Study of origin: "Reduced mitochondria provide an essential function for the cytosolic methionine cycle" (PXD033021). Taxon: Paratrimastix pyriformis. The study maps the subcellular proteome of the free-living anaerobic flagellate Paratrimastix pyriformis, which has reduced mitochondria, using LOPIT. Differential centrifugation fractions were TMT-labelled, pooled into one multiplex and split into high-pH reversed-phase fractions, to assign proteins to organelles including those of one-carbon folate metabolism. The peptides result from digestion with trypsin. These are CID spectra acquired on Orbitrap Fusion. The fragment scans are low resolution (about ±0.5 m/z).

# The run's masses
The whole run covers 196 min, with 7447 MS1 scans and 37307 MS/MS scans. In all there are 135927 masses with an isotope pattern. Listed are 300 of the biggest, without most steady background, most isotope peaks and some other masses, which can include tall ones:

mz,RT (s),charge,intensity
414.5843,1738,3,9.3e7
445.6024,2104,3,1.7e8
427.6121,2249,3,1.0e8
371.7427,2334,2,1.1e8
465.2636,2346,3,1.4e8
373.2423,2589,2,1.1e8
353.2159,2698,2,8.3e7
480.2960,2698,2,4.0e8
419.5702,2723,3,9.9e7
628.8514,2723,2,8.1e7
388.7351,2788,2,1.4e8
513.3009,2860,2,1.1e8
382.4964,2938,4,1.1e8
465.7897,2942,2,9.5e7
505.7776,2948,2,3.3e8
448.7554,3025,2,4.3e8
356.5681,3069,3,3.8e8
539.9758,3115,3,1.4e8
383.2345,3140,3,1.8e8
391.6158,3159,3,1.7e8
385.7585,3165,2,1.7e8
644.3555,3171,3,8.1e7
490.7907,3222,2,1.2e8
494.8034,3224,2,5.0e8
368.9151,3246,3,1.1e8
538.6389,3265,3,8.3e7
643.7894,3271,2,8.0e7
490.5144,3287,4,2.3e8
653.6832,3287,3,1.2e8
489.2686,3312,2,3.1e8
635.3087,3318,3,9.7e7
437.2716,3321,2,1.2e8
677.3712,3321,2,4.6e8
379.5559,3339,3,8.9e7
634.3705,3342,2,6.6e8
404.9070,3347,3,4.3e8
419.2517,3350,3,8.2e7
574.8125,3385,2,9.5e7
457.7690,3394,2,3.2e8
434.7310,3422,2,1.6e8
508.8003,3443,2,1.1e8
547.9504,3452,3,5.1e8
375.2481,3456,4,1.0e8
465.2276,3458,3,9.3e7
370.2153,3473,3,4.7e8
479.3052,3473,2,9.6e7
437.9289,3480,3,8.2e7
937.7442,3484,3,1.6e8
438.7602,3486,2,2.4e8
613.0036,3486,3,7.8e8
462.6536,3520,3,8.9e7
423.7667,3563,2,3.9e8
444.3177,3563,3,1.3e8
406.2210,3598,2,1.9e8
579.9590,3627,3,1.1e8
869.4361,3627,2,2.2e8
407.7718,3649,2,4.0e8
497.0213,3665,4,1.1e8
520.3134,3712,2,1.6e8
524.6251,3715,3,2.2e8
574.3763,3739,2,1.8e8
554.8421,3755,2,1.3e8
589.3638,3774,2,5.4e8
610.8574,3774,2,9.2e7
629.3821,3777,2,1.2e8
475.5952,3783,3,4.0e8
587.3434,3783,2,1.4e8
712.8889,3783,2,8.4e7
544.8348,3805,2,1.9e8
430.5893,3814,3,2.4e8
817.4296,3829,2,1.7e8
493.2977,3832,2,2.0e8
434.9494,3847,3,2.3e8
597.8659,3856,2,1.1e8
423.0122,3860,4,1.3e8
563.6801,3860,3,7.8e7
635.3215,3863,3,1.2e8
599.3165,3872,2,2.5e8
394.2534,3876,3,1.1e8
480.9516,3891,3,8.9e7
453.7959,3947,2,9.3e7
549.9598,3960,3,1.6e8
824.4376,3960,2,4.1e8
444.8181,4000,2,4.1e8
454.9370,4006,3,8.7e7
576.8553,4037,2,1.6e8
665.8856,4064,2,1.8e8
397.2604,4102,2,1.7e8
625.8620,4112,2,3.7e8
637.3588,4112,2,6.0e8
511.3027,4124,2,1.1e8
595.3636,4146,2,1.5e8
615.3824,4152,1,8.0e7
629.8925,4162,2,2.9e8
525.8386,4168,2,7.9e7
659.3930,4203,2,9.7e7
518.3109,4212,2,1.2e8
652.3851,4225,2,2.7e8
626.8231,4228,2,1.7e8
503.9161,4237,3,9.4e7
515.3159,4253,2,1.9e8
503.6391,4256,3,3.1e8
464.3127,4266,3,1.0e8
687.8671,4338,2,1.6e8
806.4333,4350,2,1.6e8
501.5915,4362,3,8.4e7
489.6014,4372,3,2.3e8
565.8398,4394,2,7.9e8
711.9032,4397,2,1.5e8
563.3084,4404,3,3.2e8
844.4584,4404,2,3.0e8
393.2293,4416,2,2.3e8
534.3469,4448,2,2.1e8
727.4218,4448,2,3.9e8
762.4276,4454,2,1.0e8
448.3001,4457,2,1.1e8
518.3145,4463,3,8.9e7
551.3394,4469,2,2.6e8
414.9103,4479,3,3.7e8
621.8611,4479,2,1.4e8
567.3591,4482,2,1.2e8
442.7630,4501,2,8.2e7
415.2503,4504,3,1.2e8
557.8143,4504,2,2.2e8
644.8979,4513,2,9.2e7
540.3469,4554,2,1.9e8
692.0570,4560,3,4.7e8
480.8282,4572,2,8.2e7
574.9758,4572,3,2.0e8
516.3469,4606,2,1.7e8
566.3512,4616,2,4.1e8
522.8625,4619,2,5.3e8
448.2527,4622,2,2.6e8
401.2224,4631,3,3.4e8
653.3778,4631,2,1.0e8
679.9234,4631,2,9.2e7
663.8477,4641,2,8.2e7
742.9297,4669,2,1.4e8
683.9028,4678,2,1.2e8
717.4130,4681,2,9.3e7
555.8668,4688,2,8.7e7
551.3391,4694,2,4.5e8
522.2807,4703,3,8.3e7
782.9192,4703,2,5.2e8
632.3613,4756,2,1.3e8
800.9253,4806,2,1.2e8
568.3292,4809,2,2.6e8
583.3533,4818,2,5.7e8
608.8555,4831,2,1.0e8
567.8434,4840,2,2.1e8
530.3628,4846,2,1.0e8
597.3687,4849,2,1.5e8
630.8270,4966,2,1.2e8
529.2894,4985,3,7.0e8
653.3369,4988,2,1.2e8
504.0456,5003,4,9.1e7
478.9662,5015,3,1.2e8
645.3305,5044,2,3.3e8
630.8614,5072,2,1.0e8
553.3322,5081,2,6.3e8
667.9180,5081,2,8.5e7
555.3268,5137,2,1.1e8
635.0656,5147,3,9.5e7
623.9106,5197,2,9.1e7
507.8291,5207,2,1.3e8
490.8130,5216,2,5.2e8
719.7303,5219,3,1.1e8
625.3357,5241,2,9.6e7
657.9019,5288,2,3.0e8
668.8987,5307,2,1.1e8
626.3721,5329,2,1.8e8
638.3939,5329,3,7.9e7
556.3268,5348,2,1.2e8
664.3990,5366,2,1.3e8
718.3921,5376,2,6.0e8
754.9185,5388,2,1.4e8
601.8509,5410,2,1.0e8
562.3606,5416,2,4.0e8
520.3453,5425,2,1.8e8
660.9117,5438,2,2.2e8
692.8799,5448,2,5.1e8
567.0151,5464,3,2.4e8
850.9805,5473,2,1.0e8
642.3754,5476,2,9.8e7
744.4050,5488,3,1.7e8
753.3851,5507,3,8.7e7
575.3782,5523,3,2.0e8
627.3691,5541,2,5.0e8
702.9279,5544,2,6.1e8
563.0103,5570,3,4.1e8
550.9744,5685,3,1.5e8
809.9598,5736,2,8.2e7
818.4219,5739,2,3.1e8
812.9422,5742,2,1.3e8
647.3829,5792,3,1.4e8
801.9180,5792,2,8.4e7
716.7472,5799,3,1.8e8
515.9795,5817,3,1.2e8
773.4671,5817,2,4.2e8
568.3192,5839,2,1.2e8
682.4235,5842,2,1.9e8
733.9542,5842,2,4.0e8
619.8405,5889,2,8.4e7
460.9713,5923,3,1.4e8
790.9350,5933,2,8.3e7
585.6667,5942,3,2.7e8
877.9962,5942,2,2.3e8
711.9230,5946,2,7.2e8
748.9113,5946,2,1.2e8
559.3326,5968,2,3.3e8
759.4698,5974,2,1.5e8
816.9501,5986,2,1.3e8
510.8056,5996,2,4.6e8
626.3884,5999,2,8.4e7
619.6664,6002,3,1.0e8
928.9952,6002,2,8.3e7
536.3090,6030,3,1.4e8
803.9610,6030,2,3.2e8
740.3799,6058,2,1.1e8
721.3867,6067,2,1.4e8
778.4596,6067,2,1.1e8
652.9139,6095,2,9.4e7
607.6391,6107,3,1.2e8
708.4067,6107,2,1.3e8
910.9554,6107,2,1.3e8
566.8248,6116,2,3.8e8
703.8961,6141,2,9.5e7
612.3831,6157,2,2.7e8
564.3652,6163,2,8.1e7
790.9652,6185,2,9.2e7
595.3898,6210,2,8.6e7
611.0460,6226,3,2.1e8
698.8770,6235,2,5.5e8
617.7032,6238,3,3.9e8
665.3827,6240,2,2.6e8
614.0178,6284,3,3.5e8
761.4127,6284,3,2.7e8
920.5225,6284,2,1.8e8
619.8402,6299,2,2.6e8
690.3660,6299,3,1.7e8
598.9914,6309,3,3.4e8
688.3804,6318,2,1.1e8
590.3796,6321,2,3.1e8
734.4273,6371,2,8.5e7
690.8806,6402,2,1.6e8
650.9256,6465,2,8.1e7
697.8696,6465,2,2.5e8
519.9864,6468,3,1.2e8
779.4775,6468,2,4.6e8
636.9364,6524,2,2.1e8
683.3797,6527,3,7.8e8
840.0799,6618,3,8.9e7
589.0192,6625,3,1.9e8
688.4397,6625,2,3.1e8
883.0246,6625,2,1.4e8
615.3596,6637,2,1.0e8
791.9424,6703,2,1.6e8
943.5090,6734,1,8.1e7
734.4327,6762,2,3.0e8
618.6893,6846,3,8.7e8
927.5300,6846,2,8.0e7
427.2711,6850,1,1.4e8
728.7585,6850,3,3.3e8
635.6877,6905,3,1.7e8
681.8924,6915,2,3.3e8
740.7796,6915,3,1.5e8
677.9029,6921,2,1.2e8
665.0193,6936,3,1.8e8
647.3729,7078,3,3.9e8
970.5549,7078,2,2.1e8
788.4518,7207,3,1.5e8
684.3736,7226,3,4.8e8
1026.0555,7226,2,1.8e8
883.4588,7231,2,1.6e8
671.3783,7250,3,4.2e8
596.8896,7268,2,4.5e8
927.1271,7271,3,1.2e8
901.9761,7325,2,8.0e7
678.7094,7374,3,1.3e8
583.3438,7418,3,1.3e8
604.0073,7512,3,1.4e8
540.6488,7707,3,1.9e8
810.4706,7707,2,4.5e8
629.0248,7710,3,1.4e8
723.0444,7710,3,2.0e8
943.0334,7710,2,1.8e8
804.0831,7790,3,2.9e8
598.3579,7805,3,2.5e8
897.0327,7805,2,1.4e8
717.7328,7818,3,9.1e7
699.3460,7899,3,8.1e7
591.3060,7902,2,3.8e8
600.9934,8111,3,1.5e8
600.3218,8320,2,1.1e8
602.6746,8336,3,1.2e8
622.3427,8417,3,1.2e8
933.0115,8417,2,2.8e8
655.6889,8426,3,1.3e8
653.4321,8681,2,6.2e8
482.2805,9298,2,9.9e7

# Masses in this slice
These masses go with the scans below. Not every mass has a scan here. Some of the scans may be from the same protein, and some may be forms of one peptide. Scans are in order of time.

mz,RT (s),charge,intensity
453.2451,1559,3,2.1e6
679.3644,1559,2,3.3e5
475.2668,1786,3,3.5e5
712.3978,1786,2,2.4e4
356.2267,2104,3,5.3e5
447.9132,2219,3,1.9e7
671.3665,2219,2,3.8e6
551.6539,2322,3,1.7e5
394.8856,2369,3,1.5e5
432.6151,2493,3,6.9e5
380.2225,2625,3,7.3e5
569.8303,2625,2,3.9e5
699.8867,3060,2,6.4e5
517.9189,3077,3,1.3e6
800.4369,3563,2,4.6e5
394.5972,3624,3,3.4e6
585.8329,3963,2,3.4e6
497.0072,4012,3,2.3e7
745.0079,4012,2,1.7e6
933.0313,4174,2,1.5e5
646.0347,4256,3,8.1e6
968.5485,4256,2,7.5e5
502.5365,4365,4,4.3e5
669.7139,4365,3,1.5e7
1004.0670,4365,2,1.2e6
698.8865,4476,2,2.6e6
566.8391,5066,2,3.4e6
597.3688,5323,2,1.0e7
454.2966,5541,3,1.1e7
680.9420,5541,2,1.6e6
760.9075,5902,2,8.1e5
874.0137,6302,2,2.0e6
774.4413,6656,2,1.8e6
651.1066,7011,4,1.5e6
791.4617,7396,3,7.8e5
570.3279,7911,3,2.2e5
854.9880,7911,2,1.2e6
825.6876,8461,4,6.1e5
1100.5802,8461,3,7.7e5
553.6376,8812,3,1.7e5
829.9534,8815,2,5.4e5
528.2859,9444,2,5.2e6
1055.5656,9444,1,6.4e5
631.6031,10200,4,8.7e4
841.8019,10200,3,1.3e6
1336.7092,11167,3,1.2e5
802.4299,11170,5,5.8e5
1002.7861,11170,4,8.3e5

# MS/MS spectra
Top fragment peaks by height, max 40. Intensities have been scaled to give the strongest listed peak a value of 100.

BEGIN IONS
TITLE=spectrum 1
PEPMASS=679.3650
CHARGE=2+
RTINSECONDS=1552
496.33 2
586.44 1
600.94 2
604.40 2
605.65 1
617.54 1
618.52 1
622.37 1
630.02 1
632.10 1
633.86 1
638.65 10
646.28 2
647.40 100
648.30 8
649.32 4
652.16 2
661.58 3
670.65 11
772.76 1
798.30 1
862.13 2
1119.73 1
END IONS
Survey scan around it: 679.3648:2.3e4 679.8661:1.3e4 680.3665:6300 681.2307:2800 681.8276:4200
Ion assignments:
496.33	y4
670.65	parent-H2O^2+
First choice: (+229.16)-RAEM(+15.99)EHALR, probable, 90%
Source protein: 60S ribosomal protein L36 (PAPYR_3021, A0ABQ8UQQ6)

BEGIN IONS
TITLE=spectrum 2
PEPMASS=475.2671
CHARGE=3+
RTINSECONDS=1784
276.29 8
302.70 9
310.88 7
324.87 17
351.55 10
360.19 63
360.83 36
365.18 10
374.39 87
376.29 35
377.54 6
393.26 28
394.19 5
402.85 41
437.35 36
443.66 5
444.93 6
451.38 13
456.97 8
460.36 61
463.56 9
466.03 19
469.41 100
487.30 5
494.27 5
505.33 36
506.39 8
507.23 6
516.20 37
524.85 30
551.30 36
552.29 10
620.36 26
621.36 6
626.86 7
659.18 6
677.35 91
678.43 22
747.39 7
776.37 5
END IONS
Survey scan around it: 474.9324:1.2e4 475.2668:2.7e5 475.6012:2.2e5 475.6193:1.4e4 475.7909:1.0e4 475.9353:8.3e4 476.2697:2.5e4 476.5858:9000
Ion assignments:
376.29	y1
505.33	y2
620.36	y3
310.88	y3^2+
677.35	y4
776.37	y5
437.35	y6^2+
466.03	y7^2+
516.20	y8^2+
393.26	b3
494.27	b4
551.30	b5
276.29	b5^2+
324.87	b6^2+
747.39	b7
374.39	b7^2+
402.85	b8^2+
460.36	b9^2+
524.85	b10^2+
487.30	y2-H2O
456.97	y7-H2O^2+
451.38	b9-H2O^2+
365.18	b7-H2O^2+ or a3
469.41	parent-H2O^3+
394.19	b3 iso1
506.39	y2 iso1
552.29	b5 iso1
621.36	y3 iso1
678.43	y4 iso1
First choice: RVHTGPVGDEK(+229.16), confident, 99%
Source protein: Nascent polypeptide-associated complex subunit beta (PAPYR_10044, A0ABQ8U6W8)

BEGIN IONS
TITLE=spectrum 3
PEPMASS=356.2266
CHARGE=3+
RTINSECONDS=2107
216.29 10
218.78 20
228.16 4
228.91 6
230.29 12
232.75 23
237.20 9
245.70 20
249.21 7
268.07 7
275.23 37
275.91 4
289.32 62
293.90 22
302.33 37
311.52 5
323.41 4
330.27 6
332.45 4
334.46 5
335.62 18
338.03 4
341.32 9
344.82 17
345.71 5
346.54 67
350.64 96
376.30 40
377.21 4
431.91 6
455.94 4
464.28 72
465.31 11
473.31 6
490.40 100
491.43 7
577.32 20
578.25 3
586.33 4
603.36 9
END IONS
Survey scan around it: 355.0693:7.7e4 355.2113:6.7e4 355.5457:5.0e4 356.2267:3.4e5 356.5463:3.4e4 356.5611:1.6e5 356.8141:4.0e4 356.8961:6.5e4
Ion assignments:
376.30	y1
490.40	y2
245.70	y2^2+
603.36	y3
302.33	y3^2+
455.94	y6^2+
464.28	b4
232.75	b4^2+
577.32	b5
289.32	b5^2+
346.54	b6^2+
473.31	y2-NH3
586.33	y3-NH3
377.21	y1 iso1
465.31	b4 iso1
491.43	y2 iso1
578.25	b5 iso1
First choice: RHGLLNK(+229.16), probable, 90%
Source protein: 60S ribosomal protein L36 (PAPYR_3021, A0ABQ8UQQ6)

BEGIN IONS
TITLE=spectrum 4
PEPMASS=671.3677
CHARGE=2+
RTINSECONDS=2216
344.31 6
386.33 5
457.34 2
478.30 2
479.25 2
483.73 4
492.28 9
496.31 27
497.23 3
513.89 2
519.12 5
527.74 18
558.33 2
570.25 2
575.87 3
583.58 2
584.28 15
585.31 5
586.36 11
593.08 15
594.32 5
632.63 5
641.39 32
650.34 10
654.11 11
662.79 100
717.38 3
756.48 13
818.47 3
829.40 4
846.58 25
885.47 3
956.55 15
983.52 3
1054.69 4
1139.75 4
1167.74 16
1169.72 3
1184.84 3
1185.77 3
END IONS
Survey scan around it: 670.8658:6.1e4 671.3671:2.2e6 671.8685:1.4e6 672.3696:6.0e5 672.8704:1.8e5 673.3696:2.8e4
Ion assignments:
496.31	y4
756.48	y6
885.47	y7
956.55	y8
386.33	b1
457.34	b2
586.36	b3
717.38	b4
846.58	b5
983.52	b6
492.28	b6^2+
1054.69	b7
527.74	b7^2+
1167.74	b8
584.28	b8^2+
829.40	b5-NH3
558.33	a3
818.47	a5
1139.75	a8
662.79	parent-H2O^2+
497.23	y4 iso1
First choice: (+229.16)-RAEMEHALR, confident, 99%
Source protein: 60S ribosomal protein L36 (PAPYR_3021, A0ABQ8UQQ6)

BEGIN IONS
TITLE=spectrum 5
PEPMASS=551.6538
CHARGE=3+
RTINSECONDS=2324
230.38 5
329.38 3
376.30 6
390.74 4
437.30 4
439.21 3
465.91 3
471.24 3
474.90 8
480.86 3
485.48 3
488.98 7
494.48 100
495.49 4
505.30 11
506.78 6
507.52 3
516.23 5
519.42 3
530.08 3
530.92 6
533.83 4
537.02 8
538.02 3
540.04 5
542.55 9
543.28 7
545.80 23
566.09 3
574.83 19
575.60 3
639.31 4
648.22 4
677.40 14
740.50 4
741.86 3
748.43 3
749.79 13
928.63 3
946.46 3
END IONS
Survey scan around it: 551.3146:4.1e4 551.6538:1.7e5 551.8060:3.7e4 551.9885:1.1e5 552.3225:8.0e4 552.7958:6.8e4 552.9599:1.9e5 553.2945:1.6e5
Against scan 2, this peptide measures about 229.16 Da heavier. Recurring here: that scan's y1, y2, y4, y6^2+, y7^2+ and y8^2+. Shifted by that mass, divided by the ion's charge: scan 2's b5^2+ to 390.74, b7^2+ to 488.98, b9^2+ to 574.83.
Ion assignments:
376.30	y1
505.30	y2
677.40	y4
437.30	y6^2+
465.91	y7^2+
516.23	y8^2+
485.48	b2
390.74	b5^2+
488.98	b7^2+
574.83	b9^2+
545.80	parent-H2O^3+
First choice: (+229.16)-RVHTGPVGDEK(+229.16), confident, 99%
Source protein: Nascent polypeptide-associated complex subunit beta (PAPYR_10044, A0ABQ8U6W8)

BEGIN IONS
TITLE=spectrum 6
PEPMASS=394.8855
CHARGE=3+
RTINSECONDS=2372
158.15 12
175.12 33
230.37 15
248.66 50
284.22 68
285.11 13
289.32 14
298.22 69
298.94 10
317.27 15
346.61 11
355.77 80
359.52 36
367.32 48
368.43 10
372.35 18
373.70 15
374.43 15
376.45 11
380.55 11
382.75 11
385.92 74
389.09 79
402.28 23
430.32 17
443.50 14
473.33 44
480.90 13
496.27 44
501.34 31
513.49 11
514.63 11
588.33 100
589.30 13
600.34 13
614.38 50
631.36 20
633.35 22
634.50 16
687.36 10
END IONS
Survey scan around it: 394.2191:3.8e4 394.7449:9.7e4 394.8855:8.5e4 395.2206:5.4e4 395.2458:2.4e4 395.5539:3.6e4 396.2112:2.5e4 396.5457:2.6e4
Ion assignments:
175.12	y1
402.28	y3
473.33	y4
588.33	y5
687.36	y6
367.32	b1
496.27	b2
248.66	b2^2+
298.22	b3^2+
355.77	b4^2+
158.15	y1-NH3
289.32	y2 or b3-H2O^2+
389.09	parent-H2O^3+
368.43	b1 iso1
589.30	y5 iso1
First choice: (+229.16)-HEVDALNR, confident, 99%
Source protein: Coatomer subunit gamma (CopG) (PAPYR_2265, A0ABQ8UWT7)

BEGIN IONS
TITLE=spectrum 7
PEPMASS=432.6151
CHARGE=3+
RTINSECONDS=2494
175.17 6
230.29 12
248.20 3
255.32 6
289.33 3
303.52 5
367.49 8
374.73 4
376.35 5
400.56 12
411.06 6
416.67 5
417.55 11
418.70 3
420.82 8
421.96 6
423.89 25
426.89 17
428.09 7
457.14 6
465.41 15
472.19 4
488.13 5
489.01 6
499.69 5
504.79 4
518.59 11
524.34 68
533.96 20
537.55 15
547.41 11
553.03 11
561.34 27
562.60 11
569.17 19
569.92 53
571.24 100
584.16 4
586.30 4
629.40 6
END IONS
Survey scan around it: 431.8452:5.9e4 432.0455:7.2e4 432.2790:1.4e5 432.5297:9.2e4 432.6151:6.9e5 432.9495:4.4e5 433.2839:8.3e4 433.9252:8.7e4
Ion assignments:
175.17	y1
465.41	y6^2+
367.49	b1
537.55	b3
561.34	b6^2+
426.89	parent-H2O^3+
First choice: (+229.16)-HGLLNK(+229.16)R, probable, 90%
Source protein: 60S ribosomal protein L36 (PAPYR_3021, A0ABQ8UQQ6)

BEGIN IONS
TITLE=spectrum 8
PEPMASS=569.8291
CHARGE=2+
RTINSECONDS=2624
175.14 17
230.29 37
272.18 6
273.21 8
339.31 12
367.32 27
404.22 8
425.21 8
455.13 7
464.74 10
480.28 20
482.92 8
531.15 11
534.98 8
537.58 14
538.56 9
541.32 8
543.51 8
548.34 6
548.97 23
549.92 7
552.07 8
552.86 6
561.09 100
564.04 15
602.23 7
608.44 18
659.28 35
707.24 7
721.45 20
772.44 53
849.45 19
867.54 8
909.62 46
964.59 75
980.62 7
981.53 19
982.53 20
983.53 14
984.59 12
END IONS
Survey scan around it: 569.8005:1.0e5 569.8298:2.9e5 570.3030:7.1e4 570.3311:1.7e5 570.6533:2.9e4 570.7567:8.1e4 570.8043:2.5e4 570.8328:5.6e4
Ion assignments:
175.14	y1
531.15	y4
602.23	y5
659.28	y6
772.44	y7
367.32	b1
480.28	b2
537.58	b3
608.44	b4
721.45	b5
849.45	b6
425.21	b6^2+
964.59	b7
482.92	b7^2+
272.18	y2-H2O
273.21	y2-NH3
339.31	a1
561.09	parent-H2O^2+
First choice: (+229.16)-HLGALQDR, probable, 95%
Source protein: Uncharacterized protein (PAPYR_5674, A0ABQ8UP38)

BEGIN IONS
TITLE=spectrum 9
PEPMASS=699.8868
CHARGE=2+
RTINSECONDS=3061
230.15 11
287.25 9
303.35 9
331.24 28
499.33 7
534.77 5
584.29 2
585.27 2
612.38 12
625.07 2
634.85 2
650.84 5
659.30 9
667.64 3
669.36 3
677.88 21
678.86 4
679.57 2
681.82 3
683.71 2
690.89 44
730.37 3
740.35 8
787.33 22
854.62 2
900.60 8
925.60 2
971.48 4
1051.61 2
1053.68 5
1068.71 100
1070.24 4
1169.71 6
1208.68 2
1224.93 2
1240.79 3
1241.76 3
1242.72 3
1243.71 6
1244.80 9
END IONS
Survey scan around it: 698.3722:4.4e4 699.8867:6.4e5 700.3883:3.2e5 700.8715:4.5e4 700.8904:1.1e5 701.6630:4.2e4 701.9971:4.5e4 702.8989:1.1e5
Ion assignments:
659.30	y8
730.37	y9
787.33	y10
900.60	y11
971.48	y12
1068.71	y13
534.77	y13^2+
331.24	b1
499.33	b3
612.38	b4
669.36	b5
740.35	b6
854.62	b8
925.60	b9
1053.68	b10
1051.61	y13-NH3
303.35	a1
690.89	parent-H2O^2+
First choice: (+229.16)-TPAIGAGGAQGGGR, confident, 99%
Source protein: Myb-like domain-containing protein (PAPYR_1903, A0ABQ8UVJ3)

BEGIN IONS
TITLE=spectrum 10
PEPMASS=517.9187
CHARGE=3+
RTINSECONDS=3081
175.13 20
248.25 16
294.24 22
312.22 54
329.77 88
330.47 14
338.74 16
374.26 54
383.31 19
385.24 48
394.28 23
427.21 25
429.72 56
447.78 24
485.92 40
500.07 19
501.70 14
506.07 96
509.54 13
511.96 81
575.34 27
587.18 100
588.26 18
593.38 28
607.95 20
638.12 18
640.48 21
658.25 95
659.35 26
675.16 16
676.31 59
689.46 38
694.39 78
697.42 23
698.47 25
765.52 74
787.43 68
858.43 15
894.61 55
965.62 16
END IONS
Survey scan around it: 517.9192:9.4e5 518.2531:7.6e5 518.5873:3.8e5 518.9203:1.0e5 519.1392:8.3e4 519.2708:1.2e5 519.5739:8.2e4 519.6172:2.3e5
Ion assignments:
175.13	y1
312.22	y2
427.21	y3
587.18	y4
658.25	y5
329.77	y5^2+
787.43	y6
394.28	y6^2+
858.43	y7
429.72	y7^2+
593.38	b3
694.39	b4
765.52	b5
383.31	b5^2+
894.61	b6
447.78	b6^2+
965.62	b7
689.46	b10^2+
575.34	b3-H2O
676.31	b4-H2O
374.26	b5-H2O^2+
294.24	y4^2+ or y2-H2O
511.96	parent-H2O^3+
588.26	y4 iso1
659.35	y5 iso1
First choice: (+229.16)-YLSTAEAC(+57.02)DHR, confident, 99%
Source protein: WASH complex subunit 5 (PAPYR_7328, A0ABQ8UDC0)

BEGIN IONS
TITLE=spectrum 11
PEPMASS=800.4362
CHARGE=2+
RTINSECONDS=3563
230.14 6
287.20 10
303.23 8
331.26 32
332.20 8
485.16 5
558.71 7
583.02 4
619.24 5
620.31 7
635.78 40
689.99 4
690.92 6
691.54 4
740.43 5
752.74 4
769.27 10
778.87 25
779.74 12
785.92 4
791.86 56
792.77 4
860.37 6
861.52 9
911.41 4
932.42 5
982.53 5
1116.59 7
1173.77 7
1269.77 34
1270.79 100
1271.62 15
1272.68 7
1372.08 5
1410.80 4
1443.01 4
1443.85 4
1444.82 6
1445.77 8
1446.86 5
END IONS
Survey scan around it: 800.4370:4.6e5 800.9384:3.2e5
Ion assignments:
619.24	y7
860.37	y10
1269.77	y15
635.78	y15^2+
331.26	b1
485.16	b3
740.43	b6
303.23	a1
769.27	a7
791.86	parent-H2O^2+
First choice: (+229.16)-TPGPSAGLAGGSATAR, likely, 70%; alternatively anything else, unlikely, 30%
Source protein: Myb-like domain-containing protein (PAPYR_1903, A0ABQ8UVJ3), if the peptide is right

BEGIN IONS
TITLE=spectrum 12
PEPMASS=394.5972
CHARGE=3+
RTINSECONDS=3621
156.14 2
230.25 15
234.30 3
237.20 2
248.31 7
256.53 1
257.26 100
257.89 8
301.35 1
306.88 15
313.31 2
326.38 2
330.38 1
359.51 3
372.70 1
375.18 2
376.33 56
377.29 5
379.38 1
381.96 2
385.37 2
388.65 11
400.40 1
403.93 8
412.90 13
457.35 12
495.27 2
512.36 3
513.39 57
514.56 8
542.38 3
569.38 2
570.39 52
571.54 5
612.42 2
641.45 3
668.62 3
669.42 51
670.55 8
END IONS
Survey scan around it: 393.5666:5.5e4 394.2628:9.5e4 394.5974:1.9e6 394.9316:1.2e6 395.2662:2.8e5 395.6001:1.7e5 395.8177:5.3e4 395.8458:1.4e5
Ion assignments:
376.33	y1
513.39	y2
257.26	y2^2+
612.42	y3
306.88	y3^2+
457.35	b3
570.39	b4
669.42	b5
403.93	b6^2+
388.65	parent-H2O^3+
377.29	y1 iso1
514.56	y2 iso1
571.54	b4 iso1
670.55	b5 iso1
First choice: (+229.16)-AVGLVHK(+229.16), confident, 99%
Source protein: WASH complex subunit 5 (PAPYR_7328, A0ABQ8UDC0)

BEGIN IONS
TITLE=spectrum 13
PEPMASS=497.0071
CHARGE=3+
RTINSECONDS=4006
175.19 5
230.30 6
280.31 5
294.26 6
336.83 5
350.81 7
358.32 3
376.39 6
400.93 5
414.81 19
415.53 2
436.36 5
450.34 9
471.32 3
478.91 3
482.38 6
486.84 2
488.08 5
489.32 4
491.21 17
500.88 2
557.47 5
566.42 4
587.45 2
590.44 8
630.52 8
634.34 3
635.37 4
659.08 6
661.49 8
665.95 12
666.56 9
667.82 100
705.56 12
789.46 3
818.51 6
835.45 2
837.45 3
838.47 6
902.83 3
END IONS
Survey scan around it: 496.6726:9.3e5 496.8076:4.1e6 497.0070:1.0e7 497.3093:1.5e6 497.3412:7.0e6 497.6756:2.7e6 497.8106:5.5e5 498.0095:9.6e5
Ion assignments:
376.39	y1
590.44	y3
661.49	y4
789.46	y5
587.45	b1
294.26	b1^2+
350.81	b2^2+
414.81	b3^2+
450.34	b4^2+
557.47	b6^2+
358.32	y1-H2O
471.32	y2-H2O
491.21	parent-H2O^3+
First choice: (+229.16)-K(+229.16)IQATLK(+229.16), confident, 99%
Source protein: Nascent polypeptide-associated complex subunit beta (PAPYR_10044, A0ABQ8U6W8)

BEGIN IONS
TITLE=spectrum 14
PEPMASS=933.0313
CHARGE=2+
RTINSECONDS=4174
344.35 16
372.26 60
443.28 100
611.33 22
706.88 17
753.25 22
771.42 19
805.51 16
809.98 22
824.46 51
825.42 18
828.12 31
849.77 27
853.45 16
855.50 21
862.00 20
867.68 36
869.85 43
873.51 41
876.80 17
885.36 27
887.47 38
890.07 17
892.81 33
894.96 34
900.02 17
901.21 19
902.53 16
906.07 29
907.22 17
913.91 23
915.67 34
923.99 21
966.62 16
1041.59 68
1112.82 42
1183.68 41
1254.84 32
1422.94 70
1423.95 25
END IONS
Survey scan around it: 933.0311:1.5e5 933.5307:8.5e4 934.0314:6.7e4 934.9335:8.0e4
Ion assignments:
873.51	y6
1041.59	y8
1112.82	y9
1183.68	y10
1254.84	y11
1422.94	y13
372.26	b2
443.28	b3
611.33	b5
824.46	b8
855.50	y6-H2O
344.35	a2
923.99	parent-H2O^2+
825.42	b8 iso1
1423.95	y13 iso1
First choice: (+229.16)-AAAPAAAAPAPAAEEK(+229.16), probable, 90%
Source protein: Nascent polypeptide-associated complex subunit beta (PAPYR_10044, A0ABQ8U6W8)

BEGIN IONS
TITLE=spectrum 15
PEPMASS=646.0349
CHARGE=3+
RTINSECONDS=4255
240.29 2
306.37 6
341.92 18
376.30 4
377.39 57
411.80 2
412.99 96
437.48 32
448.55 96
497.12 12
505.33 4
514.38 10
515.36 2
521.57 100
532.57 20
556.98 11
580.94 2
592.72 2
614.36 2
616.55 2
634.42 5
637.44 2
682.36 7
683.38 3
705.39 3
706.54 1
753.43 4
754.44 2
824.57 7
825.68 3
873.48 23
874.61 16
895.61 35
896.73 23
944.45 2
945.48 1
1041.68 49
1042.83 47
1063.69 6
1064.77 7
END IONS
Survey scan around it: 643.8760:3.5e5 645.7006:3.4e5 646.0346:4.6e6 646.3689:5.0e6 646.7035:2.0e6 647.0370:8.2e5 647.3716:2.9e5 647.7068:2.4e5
Relative to scan 14, the neutral mass is about 71.03 Da heavier. The peaks in common include that scan's y6 and y8. Moved by the same mass: scan 14's b3 to 514.38 (b4 here), b5 to 682.36 (b6 here), b8 to 895.61 (b9 here).
Ion assignments:
376.30	y1
505.33	y2
634.42	y3
705.39	y4
873.48	y6
437.48	y6^2+
1041.68	y8
521.57	y8^2+
556.98	y9^2+
592.72	y10^2+
514.38	b4
682.36	b6
341.92	b6^2+
753.43	b7
377.39	b7^2+
824.57	b8
412.99	b8^2+
895.61	b9
448.55	b9^2+
497.12	b10^2+
1063.69	b11
532.57	b11^2+
515.36	b4 iso1
683.38	b6 iso1
706.54	y4 iso1
754.44	b7 iso1
825.68	b8 iso1
874.61	y6 iso1
896.73	b9 iso1
First choice: (+229.16)-AAAAPAAAAPAPAAEEK(+229.16), confident, 99%
Source protein: Nascent polypeptide-associated complex subunit beta (PAPYR_10044, A0ABQ8U6W8)

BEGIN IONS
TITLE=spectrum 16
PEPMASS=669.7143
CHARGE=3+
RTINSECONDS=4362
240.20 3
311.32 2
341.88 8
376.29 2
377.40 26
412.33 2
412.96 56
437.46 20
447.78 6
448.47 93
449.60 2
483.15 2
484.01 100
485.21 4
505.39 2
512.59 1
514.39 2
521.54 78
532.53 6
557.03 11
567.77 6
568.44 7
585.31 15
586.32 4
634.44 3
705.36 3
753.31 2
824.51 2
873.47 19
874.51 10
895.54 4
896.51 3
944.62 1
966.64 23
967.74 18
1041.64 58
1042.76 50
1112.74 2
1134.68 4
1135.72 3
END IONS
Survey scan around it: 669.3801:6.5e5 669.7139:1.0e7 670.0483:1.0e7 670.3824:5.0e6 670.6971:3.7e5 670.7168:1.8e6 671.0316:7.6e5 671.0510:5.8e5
Relative to scan 15, the neutral mass is about 71.04 Da heavier. Shared peaks include that scan's y2, y3, y4, y6, y6^2+, y8, y8^2+ and y9^2+. Shifted by that mass, divided by the ion's charge: that scan's b6^2+ to 377.40 (b7^2+ here), b7 to 824.51 (b8 here), b7^2+ to 412.96 (b8^2+ here), b8 to 895.54 (b9 here), b8^2+ to 448.47 (b9^2+ here).
Ion assignments:
376.29	y1
505.39	y2
634.44	y3
705.36	y4
873.47	y6
437.46	y6^2+
944.62	y7
1041.64	y8
521.54	y8^2+
1112.74	y9
557.03	y9^2+
514.39	b4
585.31	b5
341.88	b6^2+
377.40	b7^2+
824.51	b8
412.96	b8^2+
895.54	b9
448.47	b9^2+
966.64	b10
484.01	b10^2+
532.53	b11^2+
1134.68	b12
567.77	b12^2+
586.32	b5 iso1
874.51	y6 iso1
896.51	b9 iso1
967.74	b10 iso1
1135.72	b12 iso1
First choice: (+229.16)-AAAAAPAAAAPAPAAEEK(+229.16), confident, 99%
Source protein: Nascent polypeptide-associated complex subunit beta (PAPYR_10044, A0ABQ8U6W8)

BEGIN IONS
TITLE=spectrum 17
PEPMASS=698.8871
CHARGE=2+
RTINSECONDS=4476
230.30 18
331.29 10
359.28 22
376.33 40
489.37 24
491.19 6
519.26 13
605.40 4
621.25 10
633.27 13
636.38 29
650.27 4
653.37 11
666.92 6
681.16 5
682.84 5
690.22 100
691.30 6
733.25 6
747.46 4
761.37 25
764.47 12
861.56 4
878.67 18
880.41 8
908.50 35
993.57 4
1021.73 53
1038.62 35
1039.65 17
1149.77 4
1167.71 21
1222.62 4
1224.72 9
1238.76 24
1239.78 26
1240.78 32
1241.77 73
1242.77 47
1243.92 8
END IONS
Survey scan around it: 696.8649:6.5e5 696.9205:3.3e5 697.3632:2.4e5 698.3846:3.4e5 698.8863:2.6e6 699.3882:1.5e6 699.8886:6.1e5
Ion assignments:
376.33	y1
489.37	y2
636.38	y3
764.47	y4
878.67	y5
1038.62	y6
359.28	b1
519.26	b2
633.27	b3
761.37	b4
908.50	b5
1021.73	b6
747.46	y4-NH3
861.56	y5-NH3
331.29	a1
491.19	a2
605.40	a3
880.41	a5
993.57	a6
690.22	parent-H2O^2+
1039.65	y6 iso1
First choice: (+229.16)-EC(+57.02)NQFLK(+229.16), confident, 99%
Source protein: WASH complex subunit 5 (PAPYR_7328, A0ABQ8UDC0)

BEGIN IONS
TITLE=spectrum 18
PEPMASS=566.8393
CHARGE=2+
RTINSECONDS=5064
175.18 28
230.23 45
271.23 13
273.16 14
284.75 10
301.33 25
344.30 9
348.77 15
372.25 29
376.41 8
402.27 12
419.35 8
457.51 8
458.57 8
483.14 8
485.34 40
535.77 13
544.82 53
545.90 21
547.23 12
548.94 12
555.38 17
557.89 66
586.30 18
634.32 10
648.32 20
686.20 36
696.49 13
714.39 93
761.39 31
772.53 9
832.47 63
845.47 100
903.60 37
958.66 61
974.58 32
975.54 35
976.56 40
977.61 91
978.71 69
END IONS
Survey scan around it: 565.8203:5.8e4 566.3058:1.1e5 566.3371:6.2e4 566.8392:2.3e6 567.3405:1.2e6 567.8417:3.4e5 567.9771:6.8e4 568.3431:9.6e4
Ion assignments:
175.18	y1
419.35	y3
547.23	y4
648.32	y5
761.39	y6
832.47	y7
301.33	b1
372.25	b2
485.34	b3
586.30	b4
714.39	b5
845.47	b6
958.66	b7
271.23	y2-NH3
402.27	y3-NH3
696.49	b5-H2O
273.16	a1
344.30	a2
557.89	parent-H2O^2+
First choice: (+229.16)-AALTQMIR, confident, 99%
Source protein: WASH complex subunit 5 (PAPYR_7328, A0ABQ8UDC0)

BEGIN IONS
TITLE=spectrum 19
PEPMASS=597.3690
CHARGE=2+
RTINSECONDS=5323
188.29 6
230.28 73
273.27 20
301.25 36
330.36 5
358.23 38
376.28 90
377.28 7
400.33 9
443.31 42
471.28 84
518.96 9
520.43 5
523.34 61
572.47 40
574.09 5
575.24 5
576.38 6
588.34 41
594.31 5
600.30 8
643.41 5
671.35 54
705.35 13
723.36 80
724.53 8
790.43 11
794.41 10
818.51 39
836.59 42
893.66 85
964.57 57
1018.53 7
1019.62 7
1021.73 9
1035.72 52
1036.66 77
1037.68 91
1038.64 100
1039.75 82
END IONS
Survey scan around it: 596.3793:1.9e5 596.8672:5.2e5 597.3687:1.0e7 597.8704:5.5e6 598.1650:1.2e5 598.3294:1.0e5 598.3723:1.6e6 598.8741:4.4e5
Ion assignments:
376.28	y1
523.34	y2
594.31	y3
723.36	y4
836.59	y5
893.66	y6
301.25	b1
358.23	b2
471.28	b3
600.30	b4
671.35	b5
818.51	b6
576.38	y3-H2O
705.35	y4-H2O
273.27	a1
330.36	a2
443.31	a3
643.41	a5
790.43	a6
588.34	parent-H2O^2+
377.28	y1 iso1
724.53	y4 iso1
First choice: (+229.16)-AGLEAFK(+229.16), probable, 90%

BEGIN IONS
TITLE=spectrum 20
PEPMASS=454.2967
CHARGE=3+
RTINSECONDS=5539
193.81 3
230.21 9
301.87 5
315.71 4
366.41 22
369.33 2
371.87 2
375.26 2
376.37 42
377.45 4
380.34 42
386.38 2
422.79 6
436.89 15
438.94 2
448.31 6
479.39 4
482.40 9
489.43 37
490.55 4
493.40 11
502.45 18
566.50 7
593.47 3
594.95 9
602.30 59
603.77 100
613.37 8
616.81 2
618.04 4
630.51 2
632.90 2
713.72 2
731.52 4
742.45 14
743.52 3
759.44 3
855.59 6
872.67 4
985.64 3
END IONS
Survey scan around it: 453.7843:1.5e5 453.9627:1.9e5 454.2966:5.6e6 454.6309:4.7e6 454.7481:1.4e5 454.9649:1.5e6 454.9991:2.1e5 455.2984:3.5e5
Ion assignments:
376.37	y1
489.43	y2
301.87	y3^2+
731.52	y4
366.41	y4^2+
386.38	b1
193.81	b1^2+
630.51	b3
315.71	b3^2+
759.44	b4
380.34	b4^2+
872.67	b5
436.89	b5^2+
985.64	b6
493.40	b6^2+
422.79	y5-H2O^2+
479.39	y6-H2O^2+
482.40	b2-NH3
613.37	b3-NH3
742.45	b4-NH3
855.59	b5-NH3
602.30	y3 or a3
377.45	y1 iso1
490.55	y2 iso1
743.52	b4-NH3 iso1
First choice: (+229.16)-RIMELLK(+229.16), confident, 99%
Source protein: 60S ribosomal protein L36 (PAPYR_3021, A0ABQ8UQQ6)

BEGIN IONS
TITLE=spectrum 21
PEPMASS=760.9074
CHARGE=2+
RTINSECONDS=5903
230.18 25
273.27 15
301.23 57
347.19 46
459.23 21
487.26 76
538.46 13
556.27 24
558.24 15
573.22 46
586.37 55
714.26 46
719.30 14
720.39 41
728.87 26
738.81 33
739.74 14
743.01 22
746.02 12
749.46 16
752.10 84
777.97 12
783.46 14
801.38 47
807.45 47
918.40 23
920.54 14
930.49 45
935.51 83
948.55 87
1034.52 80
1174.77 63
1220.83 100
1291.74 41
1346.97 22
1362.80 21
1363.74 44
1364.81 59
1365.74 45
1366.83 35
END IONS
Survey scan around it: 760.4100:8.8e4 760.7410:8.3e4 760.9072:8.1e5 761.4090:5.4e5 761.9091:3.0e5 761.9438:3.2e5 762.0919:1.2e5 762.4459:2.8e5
Ion assignments:
347.19	y3
573.22	y5
720.39	y6
807.45	y7
935.51	y8
1034.52	y9
301.23	b1
487.26	b2
586.37	b3
801.38	b5
948.55	b6
1174.77	b8
556.27	y5-NH3
918.40	y8-NH3
783.46	b5-H2O
930.49	b6-H2O
273.27	a1
558.24	a3
920.54	a6
459.23	a2 or y4-NH3
752.10	parent-H2O^2+
First choice: (+229.16)-AWVQSFPEATR, confident, 99%
Source protein: Uncharacterized protein (PAPYR_5674, A0ABQ8UP38)

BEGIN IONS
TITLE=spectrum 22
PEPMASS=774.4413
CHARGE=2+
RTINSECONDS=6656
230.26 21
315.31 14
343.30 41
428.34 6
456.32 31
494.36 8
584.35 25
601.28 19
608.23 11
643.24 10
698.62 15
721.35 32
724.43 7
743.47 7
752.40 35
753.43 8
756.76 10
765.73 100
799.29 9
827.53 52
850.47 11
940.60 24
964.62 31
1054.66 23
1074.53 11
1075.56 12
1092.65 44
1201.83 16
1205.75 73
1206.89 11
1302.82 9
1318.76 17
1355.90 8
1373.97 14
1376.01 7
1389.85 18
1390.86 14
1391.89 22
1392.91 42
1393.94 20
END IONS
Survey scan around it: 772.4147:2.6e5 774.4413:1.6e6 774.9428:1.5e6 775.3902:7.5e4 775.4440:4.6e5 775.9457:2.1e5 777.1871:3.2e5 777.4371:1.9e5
Ion assignments:
494.36	y4
608.23	y5
721.35	y6
850.47	y7
964.62	y8
1092.65	y9
1205.75	y10
343.30	b1
456.32	b2
584.35	b3
698.62	b4
827.53	b5
940.60	b6
1054.66	b7
1201.83	b8
1302.82	b9
1373.97	b10
1074.53	y9-H2O
1075.56	y9-NH3
1355.90	b10-H2O
315.31	a1
428.34	a2
765.73	parent-H2O^2+
1206.89	y10 iso1
First choice: (+229.16)-LLQNELNFTAR, confident, 99%
Source protein: WASH complex subunit 5 (PAPYR_7328, A0ABQ8UDC0)

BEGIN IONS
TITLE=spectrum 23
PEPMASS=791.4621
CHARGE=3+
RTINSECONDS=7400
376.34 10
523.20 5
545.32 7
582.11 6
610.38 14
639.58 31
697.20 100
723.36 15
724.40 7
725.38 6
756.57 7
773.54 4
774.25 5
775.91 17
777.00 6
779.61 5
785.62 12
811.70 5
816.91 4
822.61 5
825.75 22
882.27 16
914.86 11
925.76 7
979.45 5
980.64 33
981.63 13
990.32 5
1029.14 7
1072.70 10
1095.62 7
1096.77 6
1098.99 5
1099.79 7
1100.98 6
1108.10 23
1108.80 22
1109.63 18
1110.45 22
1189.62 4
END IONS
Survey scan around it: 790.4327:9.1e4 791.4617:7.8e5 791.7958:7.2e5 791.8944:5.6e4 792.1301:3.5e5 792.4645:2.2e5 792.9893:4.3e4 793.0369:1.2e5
Ion assignments:
376.34	y1
610.38	y3
723.36	y4
822.61	y5
980.64	y7
1095.62	y8
914.86	y12^2+
545.32	b3
582.11	b6^2+
639.58	b7^2+
697.20	b8^2+
775.91	b10^2+
825.75	b11^2+
882.27	b12^2+
925.76	b13^2+
785.62	parent-H2O^3+
724.40	y4 iso1
981.63	y7 iso1
First choice: (+229.16)-SVELFK(+229.16)DDGTVISFK(+229.16), confident, 99%
Source protein: Nascent polypeptide-associated complex subunit beta (PAPYR_10044, A0ABQ8U6W8)

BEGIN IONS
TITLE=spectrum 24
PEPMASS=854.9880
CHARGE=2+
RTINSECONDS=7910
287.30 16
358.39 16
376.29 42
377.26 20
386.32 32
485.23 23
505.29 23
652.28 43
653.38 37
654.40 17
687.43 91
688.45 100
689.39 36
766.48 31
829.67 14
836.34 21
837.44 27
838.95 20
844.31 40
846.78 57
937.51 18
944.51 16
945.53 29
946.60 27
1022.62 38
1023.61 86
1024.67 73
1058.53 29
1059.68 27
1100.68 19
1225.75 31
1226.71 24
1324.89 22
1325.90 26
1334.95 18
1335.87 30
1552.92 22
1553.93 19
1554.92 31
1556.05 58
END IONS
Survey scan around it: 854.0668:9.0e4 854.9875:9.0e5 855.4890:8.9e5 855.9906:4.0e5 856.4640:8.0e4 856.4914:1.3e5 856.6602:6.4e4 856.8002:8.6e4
Ion assignments:
376.29	y1
505.29	y2
652.28	y3
836.34	y5
1022.62	y6
287.30	b1
386.32	b2
485.23	b3
687.43	b5
944.51	b7
358.39	a2 or y1-H2O
First choice: (+229.16)-GVVSDWAIFEK(+229.16), confident, 99%
Source protein: Actin (PAPYR_2208, A0ABQ8UWP3)

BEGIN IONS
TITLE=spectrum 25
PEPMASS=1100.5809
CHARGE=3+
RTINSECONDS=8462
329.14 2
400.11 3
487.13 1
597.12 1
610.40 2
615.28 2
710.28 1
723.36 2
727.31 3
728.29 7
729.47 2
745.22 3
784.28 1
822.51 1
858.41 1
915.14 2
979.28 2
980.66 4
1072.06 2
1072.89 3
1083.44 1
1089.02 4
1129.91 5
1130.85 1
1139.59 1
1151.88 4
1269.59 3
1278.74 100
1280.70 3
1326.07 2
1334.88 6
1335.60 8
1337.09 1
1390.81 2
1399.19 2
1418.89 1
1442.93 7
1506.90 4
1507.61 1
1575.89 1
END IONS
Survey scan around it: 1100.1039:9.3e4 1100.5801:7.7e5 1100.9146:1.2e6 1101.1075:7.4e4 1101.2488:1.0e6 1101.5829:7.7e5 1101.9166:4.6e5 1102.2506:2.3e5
Against scan 23, the neutral mass is about 927.36 Da heavier. Recurring here: that scan's y3, y5 and y7.
Ion assignments:
610.40	y3
822.51	y5
980.66	y7
979.28	y13^2+
1072.06	y15^2+
1129.91	y16^2+
1334.88	y20^2+
1399.19	y21^2+
745.22	b7
400.11	b4-NH3
727.31	b7-H2O
First choice: QC(+57.02)GASQIPSIDSVELFK(+229.16)DDGTVISFK(+229.16), probable, 90%
Source protein: Nascent polypeptide-associated complex subunit beta (PAPYR_10044, A0ABQ8U6W8)

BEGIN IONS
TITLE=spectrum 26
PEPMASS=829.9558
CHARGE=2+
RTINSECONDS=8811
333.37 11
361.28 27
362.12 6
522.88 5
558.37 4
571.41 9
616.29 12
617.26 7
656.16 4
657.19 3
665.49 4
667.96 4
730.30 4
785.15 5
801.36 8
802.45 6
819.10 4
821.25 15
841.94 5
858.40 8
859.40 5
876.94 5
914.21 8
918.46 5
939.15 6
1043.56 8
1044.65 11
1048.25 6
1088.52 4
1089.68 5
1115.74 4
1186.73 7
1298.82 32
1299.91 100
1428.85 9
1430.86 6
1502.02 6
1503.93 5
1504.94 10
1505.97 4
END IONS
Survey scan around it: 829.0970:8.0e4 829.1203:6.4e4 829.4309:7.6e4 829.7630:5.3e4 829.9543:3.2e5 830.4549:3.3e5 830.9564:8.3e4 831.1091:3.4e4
Ion assignments:
616.29	y6
858.40	y8
1088.52	y10
571.41	b3
801.36	b5
1043.56	b7
333.37	a1
361.28	b1 or y3
1298.82	y12 or b10
821.25	parent-H2O^2+
859.40	y8 iso1
First choice: (+229.16)-MPLTELEAALEGR, confident, 99%
Source protein: Myb-like domain-containing protein (PAPYR_1903, A0ABQ8UVJ3)

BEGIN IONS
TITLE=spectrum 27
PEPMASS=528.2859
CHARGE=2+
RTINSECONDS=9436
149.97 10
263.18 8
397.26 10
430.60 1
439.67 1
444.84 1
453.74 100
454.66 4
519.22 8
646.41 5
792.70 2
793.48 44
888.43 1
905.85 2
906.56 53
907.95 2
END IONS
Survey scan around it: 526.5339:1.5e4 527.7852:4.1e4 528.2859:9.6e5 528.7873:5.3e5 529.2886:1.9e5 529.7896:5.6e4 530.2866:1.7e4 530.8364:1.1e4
Ion assignments:
149.97	y1
263.18	y2
646.41	b4
793.48	b5
906.56	b6
519.22	parent-H2O^2+
First choice: (+229.16)-SLTDFLM, confident, 99%
Source protein: Nascent polypeptide-associated complex subunit beta (PAPYR_10044, A0ABQ8U6W8)

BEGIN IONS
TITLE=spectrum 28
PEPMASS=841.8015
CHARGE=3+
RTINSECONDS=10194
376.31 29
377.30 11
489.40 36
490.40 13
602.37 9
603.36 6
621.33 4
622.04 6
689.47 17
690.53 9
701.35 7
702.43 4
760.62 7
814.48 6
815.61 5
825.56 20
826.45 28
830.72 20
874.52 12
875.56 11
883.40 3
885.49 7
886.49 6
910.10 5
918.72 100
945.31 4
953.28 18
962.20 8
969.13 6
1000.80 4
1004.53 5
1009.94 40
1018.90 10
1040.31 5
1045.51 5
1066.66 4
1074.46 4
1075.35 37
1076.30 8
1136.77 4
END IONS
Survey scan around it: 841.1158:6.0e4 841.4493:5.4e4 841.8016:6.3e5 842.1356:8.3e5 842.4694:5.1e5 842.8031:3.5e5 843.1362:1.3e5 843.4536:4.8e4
Ion assignments:
376.31	y1
489.40	y2
689.47	y4
760.62	y5
874.52	y6
701.35	b5
814.48	b6
885.49	b7
1045.51	b8
825.56	b13^2+
1074.46	b18^2+
1004.53	y7-NH3
621.33	b10-H2O^2+
602.37	b4 or y3
490.40	y2 iso1
690.53	y4 iso1
702.43	b5 iso1
First choice: (+229.16)-LDSGVLAC(+57.02)TLENFNASLLK(+229.16), confident, 99%
Source protein: WASH complex subunit 5 (PAPYR_7328, A0ABQ8UDC0)

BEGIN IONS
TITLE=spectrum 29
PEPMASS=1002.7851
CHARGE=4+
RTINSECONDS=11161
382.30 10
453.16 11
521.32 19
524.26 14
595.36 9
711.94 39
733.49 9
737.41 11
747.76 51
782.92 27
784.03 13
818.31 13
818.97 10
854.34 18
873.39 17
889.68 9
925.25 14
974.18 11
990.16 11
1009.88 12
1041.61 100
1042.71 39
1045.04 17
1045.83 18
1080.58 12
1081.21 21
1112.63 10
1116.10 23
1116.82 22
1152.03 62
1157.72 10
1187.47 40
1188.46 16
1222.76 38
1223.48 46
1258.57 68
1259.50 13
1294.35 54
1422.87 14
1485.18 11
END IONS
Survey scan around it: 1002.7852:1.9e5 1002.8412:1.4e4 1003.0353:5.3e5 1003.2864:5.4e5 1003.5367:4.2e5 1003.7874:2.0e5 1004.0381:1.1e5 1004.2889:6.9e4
Relative to scan 16, the neutral mass is about 2000.99 Da heavier. The peaks in common include that scan's y6, y8, y8^2+ and y9.
Ion assignments:
873.39	y6
1041.61	y8
521.32	y8^2+
1112.63	y9
1422.87	y13
711.94	y13^2+
747.76	y14^2+
782.92	y15^2+
889.68	y18^2+
925.25	y19^2+
733.49	b5
1157.72	b9
974.18	b17^2+
1045.04	b19^2+
1080.58	b20^2+
1116.10	b21^2+
1152.03	b22^2+
1187.47	b23^2+
1222.76	b24^2+
1258.57	b25^2+
1042.71	y8 iso1
First choice: (+229.16)-GFEGLPDLVSGLNFEAAAAAAAAAAAPAAAAPAPAAEEK(+229.16), probable, 90%
Source protein: Nascent polypeptide-associated complex subunit beta (PAPYR_10044, A0ABQ8U6W8)

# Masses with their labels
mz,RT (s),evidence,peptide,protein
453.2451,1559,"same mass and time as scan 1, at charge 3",(+229.16)-RAEM(+15.99)EHALR,60S ribosomal protein L36 (A0ABQ8UQQ6)
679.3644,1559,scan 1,(+229.16)-RAEM(+15.99)EHALR,60S ribosomal protein L36 (A0ABQ8UQQ6)
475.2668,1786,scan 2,RVHTGPVGDEK(+229.16),Nascent polypeptide-associated complex subunit beta (A0ABQ8U6W8)
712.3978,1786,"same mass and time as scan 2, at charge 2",RVHTGPVGDEK(+229.16),Nascent polypeptide-associated complex subunit beta (A0ABQ8U6W8)
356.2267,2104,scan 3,RHGLLNK(+229.16),60S ribosomal protein L36 (A0ABQ8UQQ6)
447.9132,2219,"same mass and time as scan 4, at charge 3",(+229.16)-RAEMEHALR,60S ribosomal protein L36 (A0ABQ8UQQ6)
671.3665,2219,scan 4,(+229.16)-RAEMEHALR,60S ribosomal protein L36 (A0ABQ8UQQ6)
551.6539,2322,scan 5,(+229.16)-RVHTGPVGDEK(+229.16),Nascent polypeptide-associated complex subunit beta (A0ABQ8U6W8)
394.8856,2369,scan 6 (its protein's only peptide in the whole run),(+229.16)-HEVDALNR,Coatomer subunit gamma (CopG) (A0ABQ8UWT7) (rests on one peptide)
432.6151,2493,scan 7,(+229.16)-HGLLNK(+229.16)R,60S ribosomal protein L36 (A0ABQ8UQQ6)
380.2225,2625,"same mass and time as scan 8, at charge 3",(+229.16)-HLGALQDR,Uncharacterized protein (A0ABQ8UP38)
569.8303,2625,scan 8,(+229.16)-HLGALQDR,Uncharacterized protein (A0ABQ8UP38)
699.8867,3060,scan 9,(+229.16)-TPAIGAGGAQGGGR,Myb-like domain-containing protein (A0ABQ8UVJ3)
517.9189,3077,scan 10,(+229.16)-YLSTAEAC(+57.02)DHR,WASH complex subunit 5 (A0ABQ8UDC0)
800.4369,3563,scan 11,(+229.16)-TPGPSAGLAGGSATAR (uncertain),"Myb-like domain-containing protein (A0ABQ8UVJ3), if the peptide is right"
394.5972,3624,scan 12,(+229.16)-AVGLVHK(+229.16),WASH complex subunit 5 (A0ABQ8UDC0)
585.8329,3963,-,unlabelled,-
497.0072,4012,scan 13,(+229.16)-K(+229.16)IQATLK(+229.16),Nascent polypeptide-associated complex subunit beta (A0ABQ8U6W8)
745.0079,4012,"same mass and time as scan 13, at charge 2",(+229.16)-K(+229.16)IQATLK(+229.16),Nascent polypeptide-associated complex subunit beta (A0ABQ8U6W8)
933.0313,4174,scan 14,(+229.16)-AAAPAAAAPAPAAEEK(+229.16),Nascent polypeptide-associated complex subunit beta (A0ABQ8U6W8)
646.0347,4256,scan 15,(+229.16)-AAAAPAAAAPAPAAEEK(+229.16),Nascent polypeptide-associated complex subunit beta (A0ABQ8U6W8)
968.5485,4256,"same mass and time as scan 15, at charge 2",(+229.16)-AAAAPAAAAPAPAAEEK(+229.16),Nascent polypeptide-associated complex subunit beta (A0ABQ8U6W8)
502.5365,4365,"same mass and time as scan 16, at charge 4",(+229.16)-AAAAAPAAAAPAPAAEEK(+229.16),Nascent polypeptide-associated complex subunit beta (A0ABQ8U6W8)
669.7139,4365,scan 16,(+229.16)-AAAAAPAAAAPAPAAEEK(+229.16),Nascent polypeptide-associated complex subunit beta (A0ABQ8U6W8)
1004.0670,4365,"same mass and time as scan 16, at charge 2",(+229.16)-AAAAAPAAAAPAPAAEEK(+229.16),Nascent polypeptide-associated complex subunit beta (A0ABQ8U6W8)
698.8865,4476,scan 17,(+229.16)-EC(+57.02)NQFLK(+229.16),WASH complex subunit 5 (A0ABQ8UDC0)
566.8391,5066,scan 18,(+229.16)-AALTQMIR,WASH complex subunit 5 (A0ABQ8UDC0)
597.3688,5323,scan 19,(+229.16)-AGLEAFK(+229.16),-
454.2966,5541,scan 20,(+229.16)-RIMELLK(+229.16),60S ribosomal protein L36 (A0ABQ8UQQ6)
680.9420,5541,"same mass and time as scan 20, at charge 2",(+229.16)-RIMELLK(+229.16),60S ribosomal protein L36 (A0ABQ8UQQ6)
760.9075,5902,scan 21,(+229.16)-AWVQSFPEATR,Uncharacterized protein (A0ABQ8UP38)
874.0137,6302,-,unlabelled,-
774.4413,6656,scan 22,(+229.16)-LLQNELNFTAR,WASH complex subunit 5 (A0ABQ8UDC0)
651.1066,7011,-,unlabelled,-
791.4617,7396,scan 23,(+229.16)-SVELFK(+229.16)DDGTVISFK(+229.16),Nascent polypeptide-associated complex subunit beta (A0ABQ8U6W8)
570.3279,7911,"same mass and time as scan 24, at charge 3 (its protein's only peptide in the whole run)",(+229.16)-GVVSDWAIFEK(+229.16),Actin (A0ABQ8UWP3) (rests on one peptide)
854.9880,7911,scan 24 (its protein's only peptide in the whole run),(+229.16)-GVVSDWAIFEK(+229.16),Actin (A0ABQ8UWP3) (rests on one peptide)
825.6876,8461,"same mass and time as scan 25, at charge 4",QC(+57.02)GASQIPSIDSVELFK(+229.16)DDGTVISFK(+229.16),Nascent polypeptide-associated complex subunit beta (A0ABQ8U6W8)
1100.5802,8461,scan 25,QC(+57.02)GASQIPSIDSVELFK(+229.16)DDGTVISFK(+229.16),Nascent polypeptide-associated complex subunit beta (A0ABQ8U6W8)
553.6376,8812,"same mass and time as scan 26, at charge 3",(+229.16)-MPLTELEAALEGR,Myb-like domain-containing protein (A0ABQ8UVJ3)
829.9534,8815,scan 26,(+229.16)-MPLTELEAALEGR,Myb-like domain-containing protein (A0ABQ8UVJ3)
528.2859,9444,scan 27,(+229.16)-SLTDFLM,Nascent polypeptide-associated complex subunit beta (A0ABQ8U6W8)
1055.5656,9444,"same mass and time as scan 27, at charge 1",(+229.16)-SLTDFLM,Nascent polypeptide-associated complex subunit beta (A0ABQ8U6W8)
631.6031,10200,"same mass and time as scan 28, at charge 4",(+229.16)-LDSGVLAC(+57.02)TLENFNASLLK(+229.16),WASH complex subunit 5 (A0ABQ8UDC0)
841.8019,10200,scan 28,(+229.16)-LDSGVLAC(+57.02)TLENFNASLLK(+229.16),WASH complex subunit 5 (A0ABQ8UDC0)
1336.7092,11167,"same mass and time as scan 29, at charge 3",(+229.16)-GFEGLPDLVSGLNFEAAAAAAAAAAAPAAAAPAPAAEEK(+229.16),Nascent polypeptide-associated complex subunit beta (A0ABQ8U6W8)
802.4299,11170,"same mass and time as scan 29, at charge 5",(+229.16)-GFEGLPDLVSGLNFEAAAAAAAAAAAPAAAAPAPAAEEK(+229.16),Nascent polypeptide-associated complex subunit beta (A0ABQ8U6W8)
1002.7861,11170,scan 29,(+229.16)-GFEGLPDLVSGLNFEAAAAAAAAAAAPAAAAPAPAAEEK(+229.16),Nascent polypeptide-associated complex subunit beta (A0ABQ8U6W8)

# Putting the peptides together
- Scans 1, 3, 4, 7 and 20: 4 peptides of 60S ribosomal protein L36 (PAPYR_3021, A0ABQ8UQQ6). These scans cover residues 21-28, 48-54 and 79-87 of its 100 residues.
- Scans 2, 5, 13, 14, 15, 16, 23, 25, 27 and 29: 9 peptides of Nascent polypeptide-associated complex subunit beta (PAPYR_10044, A0ABQ8U6W8). These scans cover residues 33-76, 99-105 and 116-154 of its 164 residues.
- Scans 8 and 21: 2 peptides of Uncharacterized protein (PAPYR_5674, A0ABQ8UP38). These scans cover residues 835-842 and 859-869 of its 1102 residues.
- Scans 9 and 26: 2 peptides of Myb-like domain-containing protein (PAPYR_1903, A0ABQ8UVJ3). These scans cover residues 2389-2415 of its 2915 residues. Scan 11 may belong here too.
- Scans 10, 12, 17, 18, 22 and 28: 6 peptides of WASH complex subunit 5 (PAPYR_7328, A0ABQ8UDC0). These scans cover residues 59-69, 517-524, 772-778, 850-856 and 1003-1032 of its 1213 residues.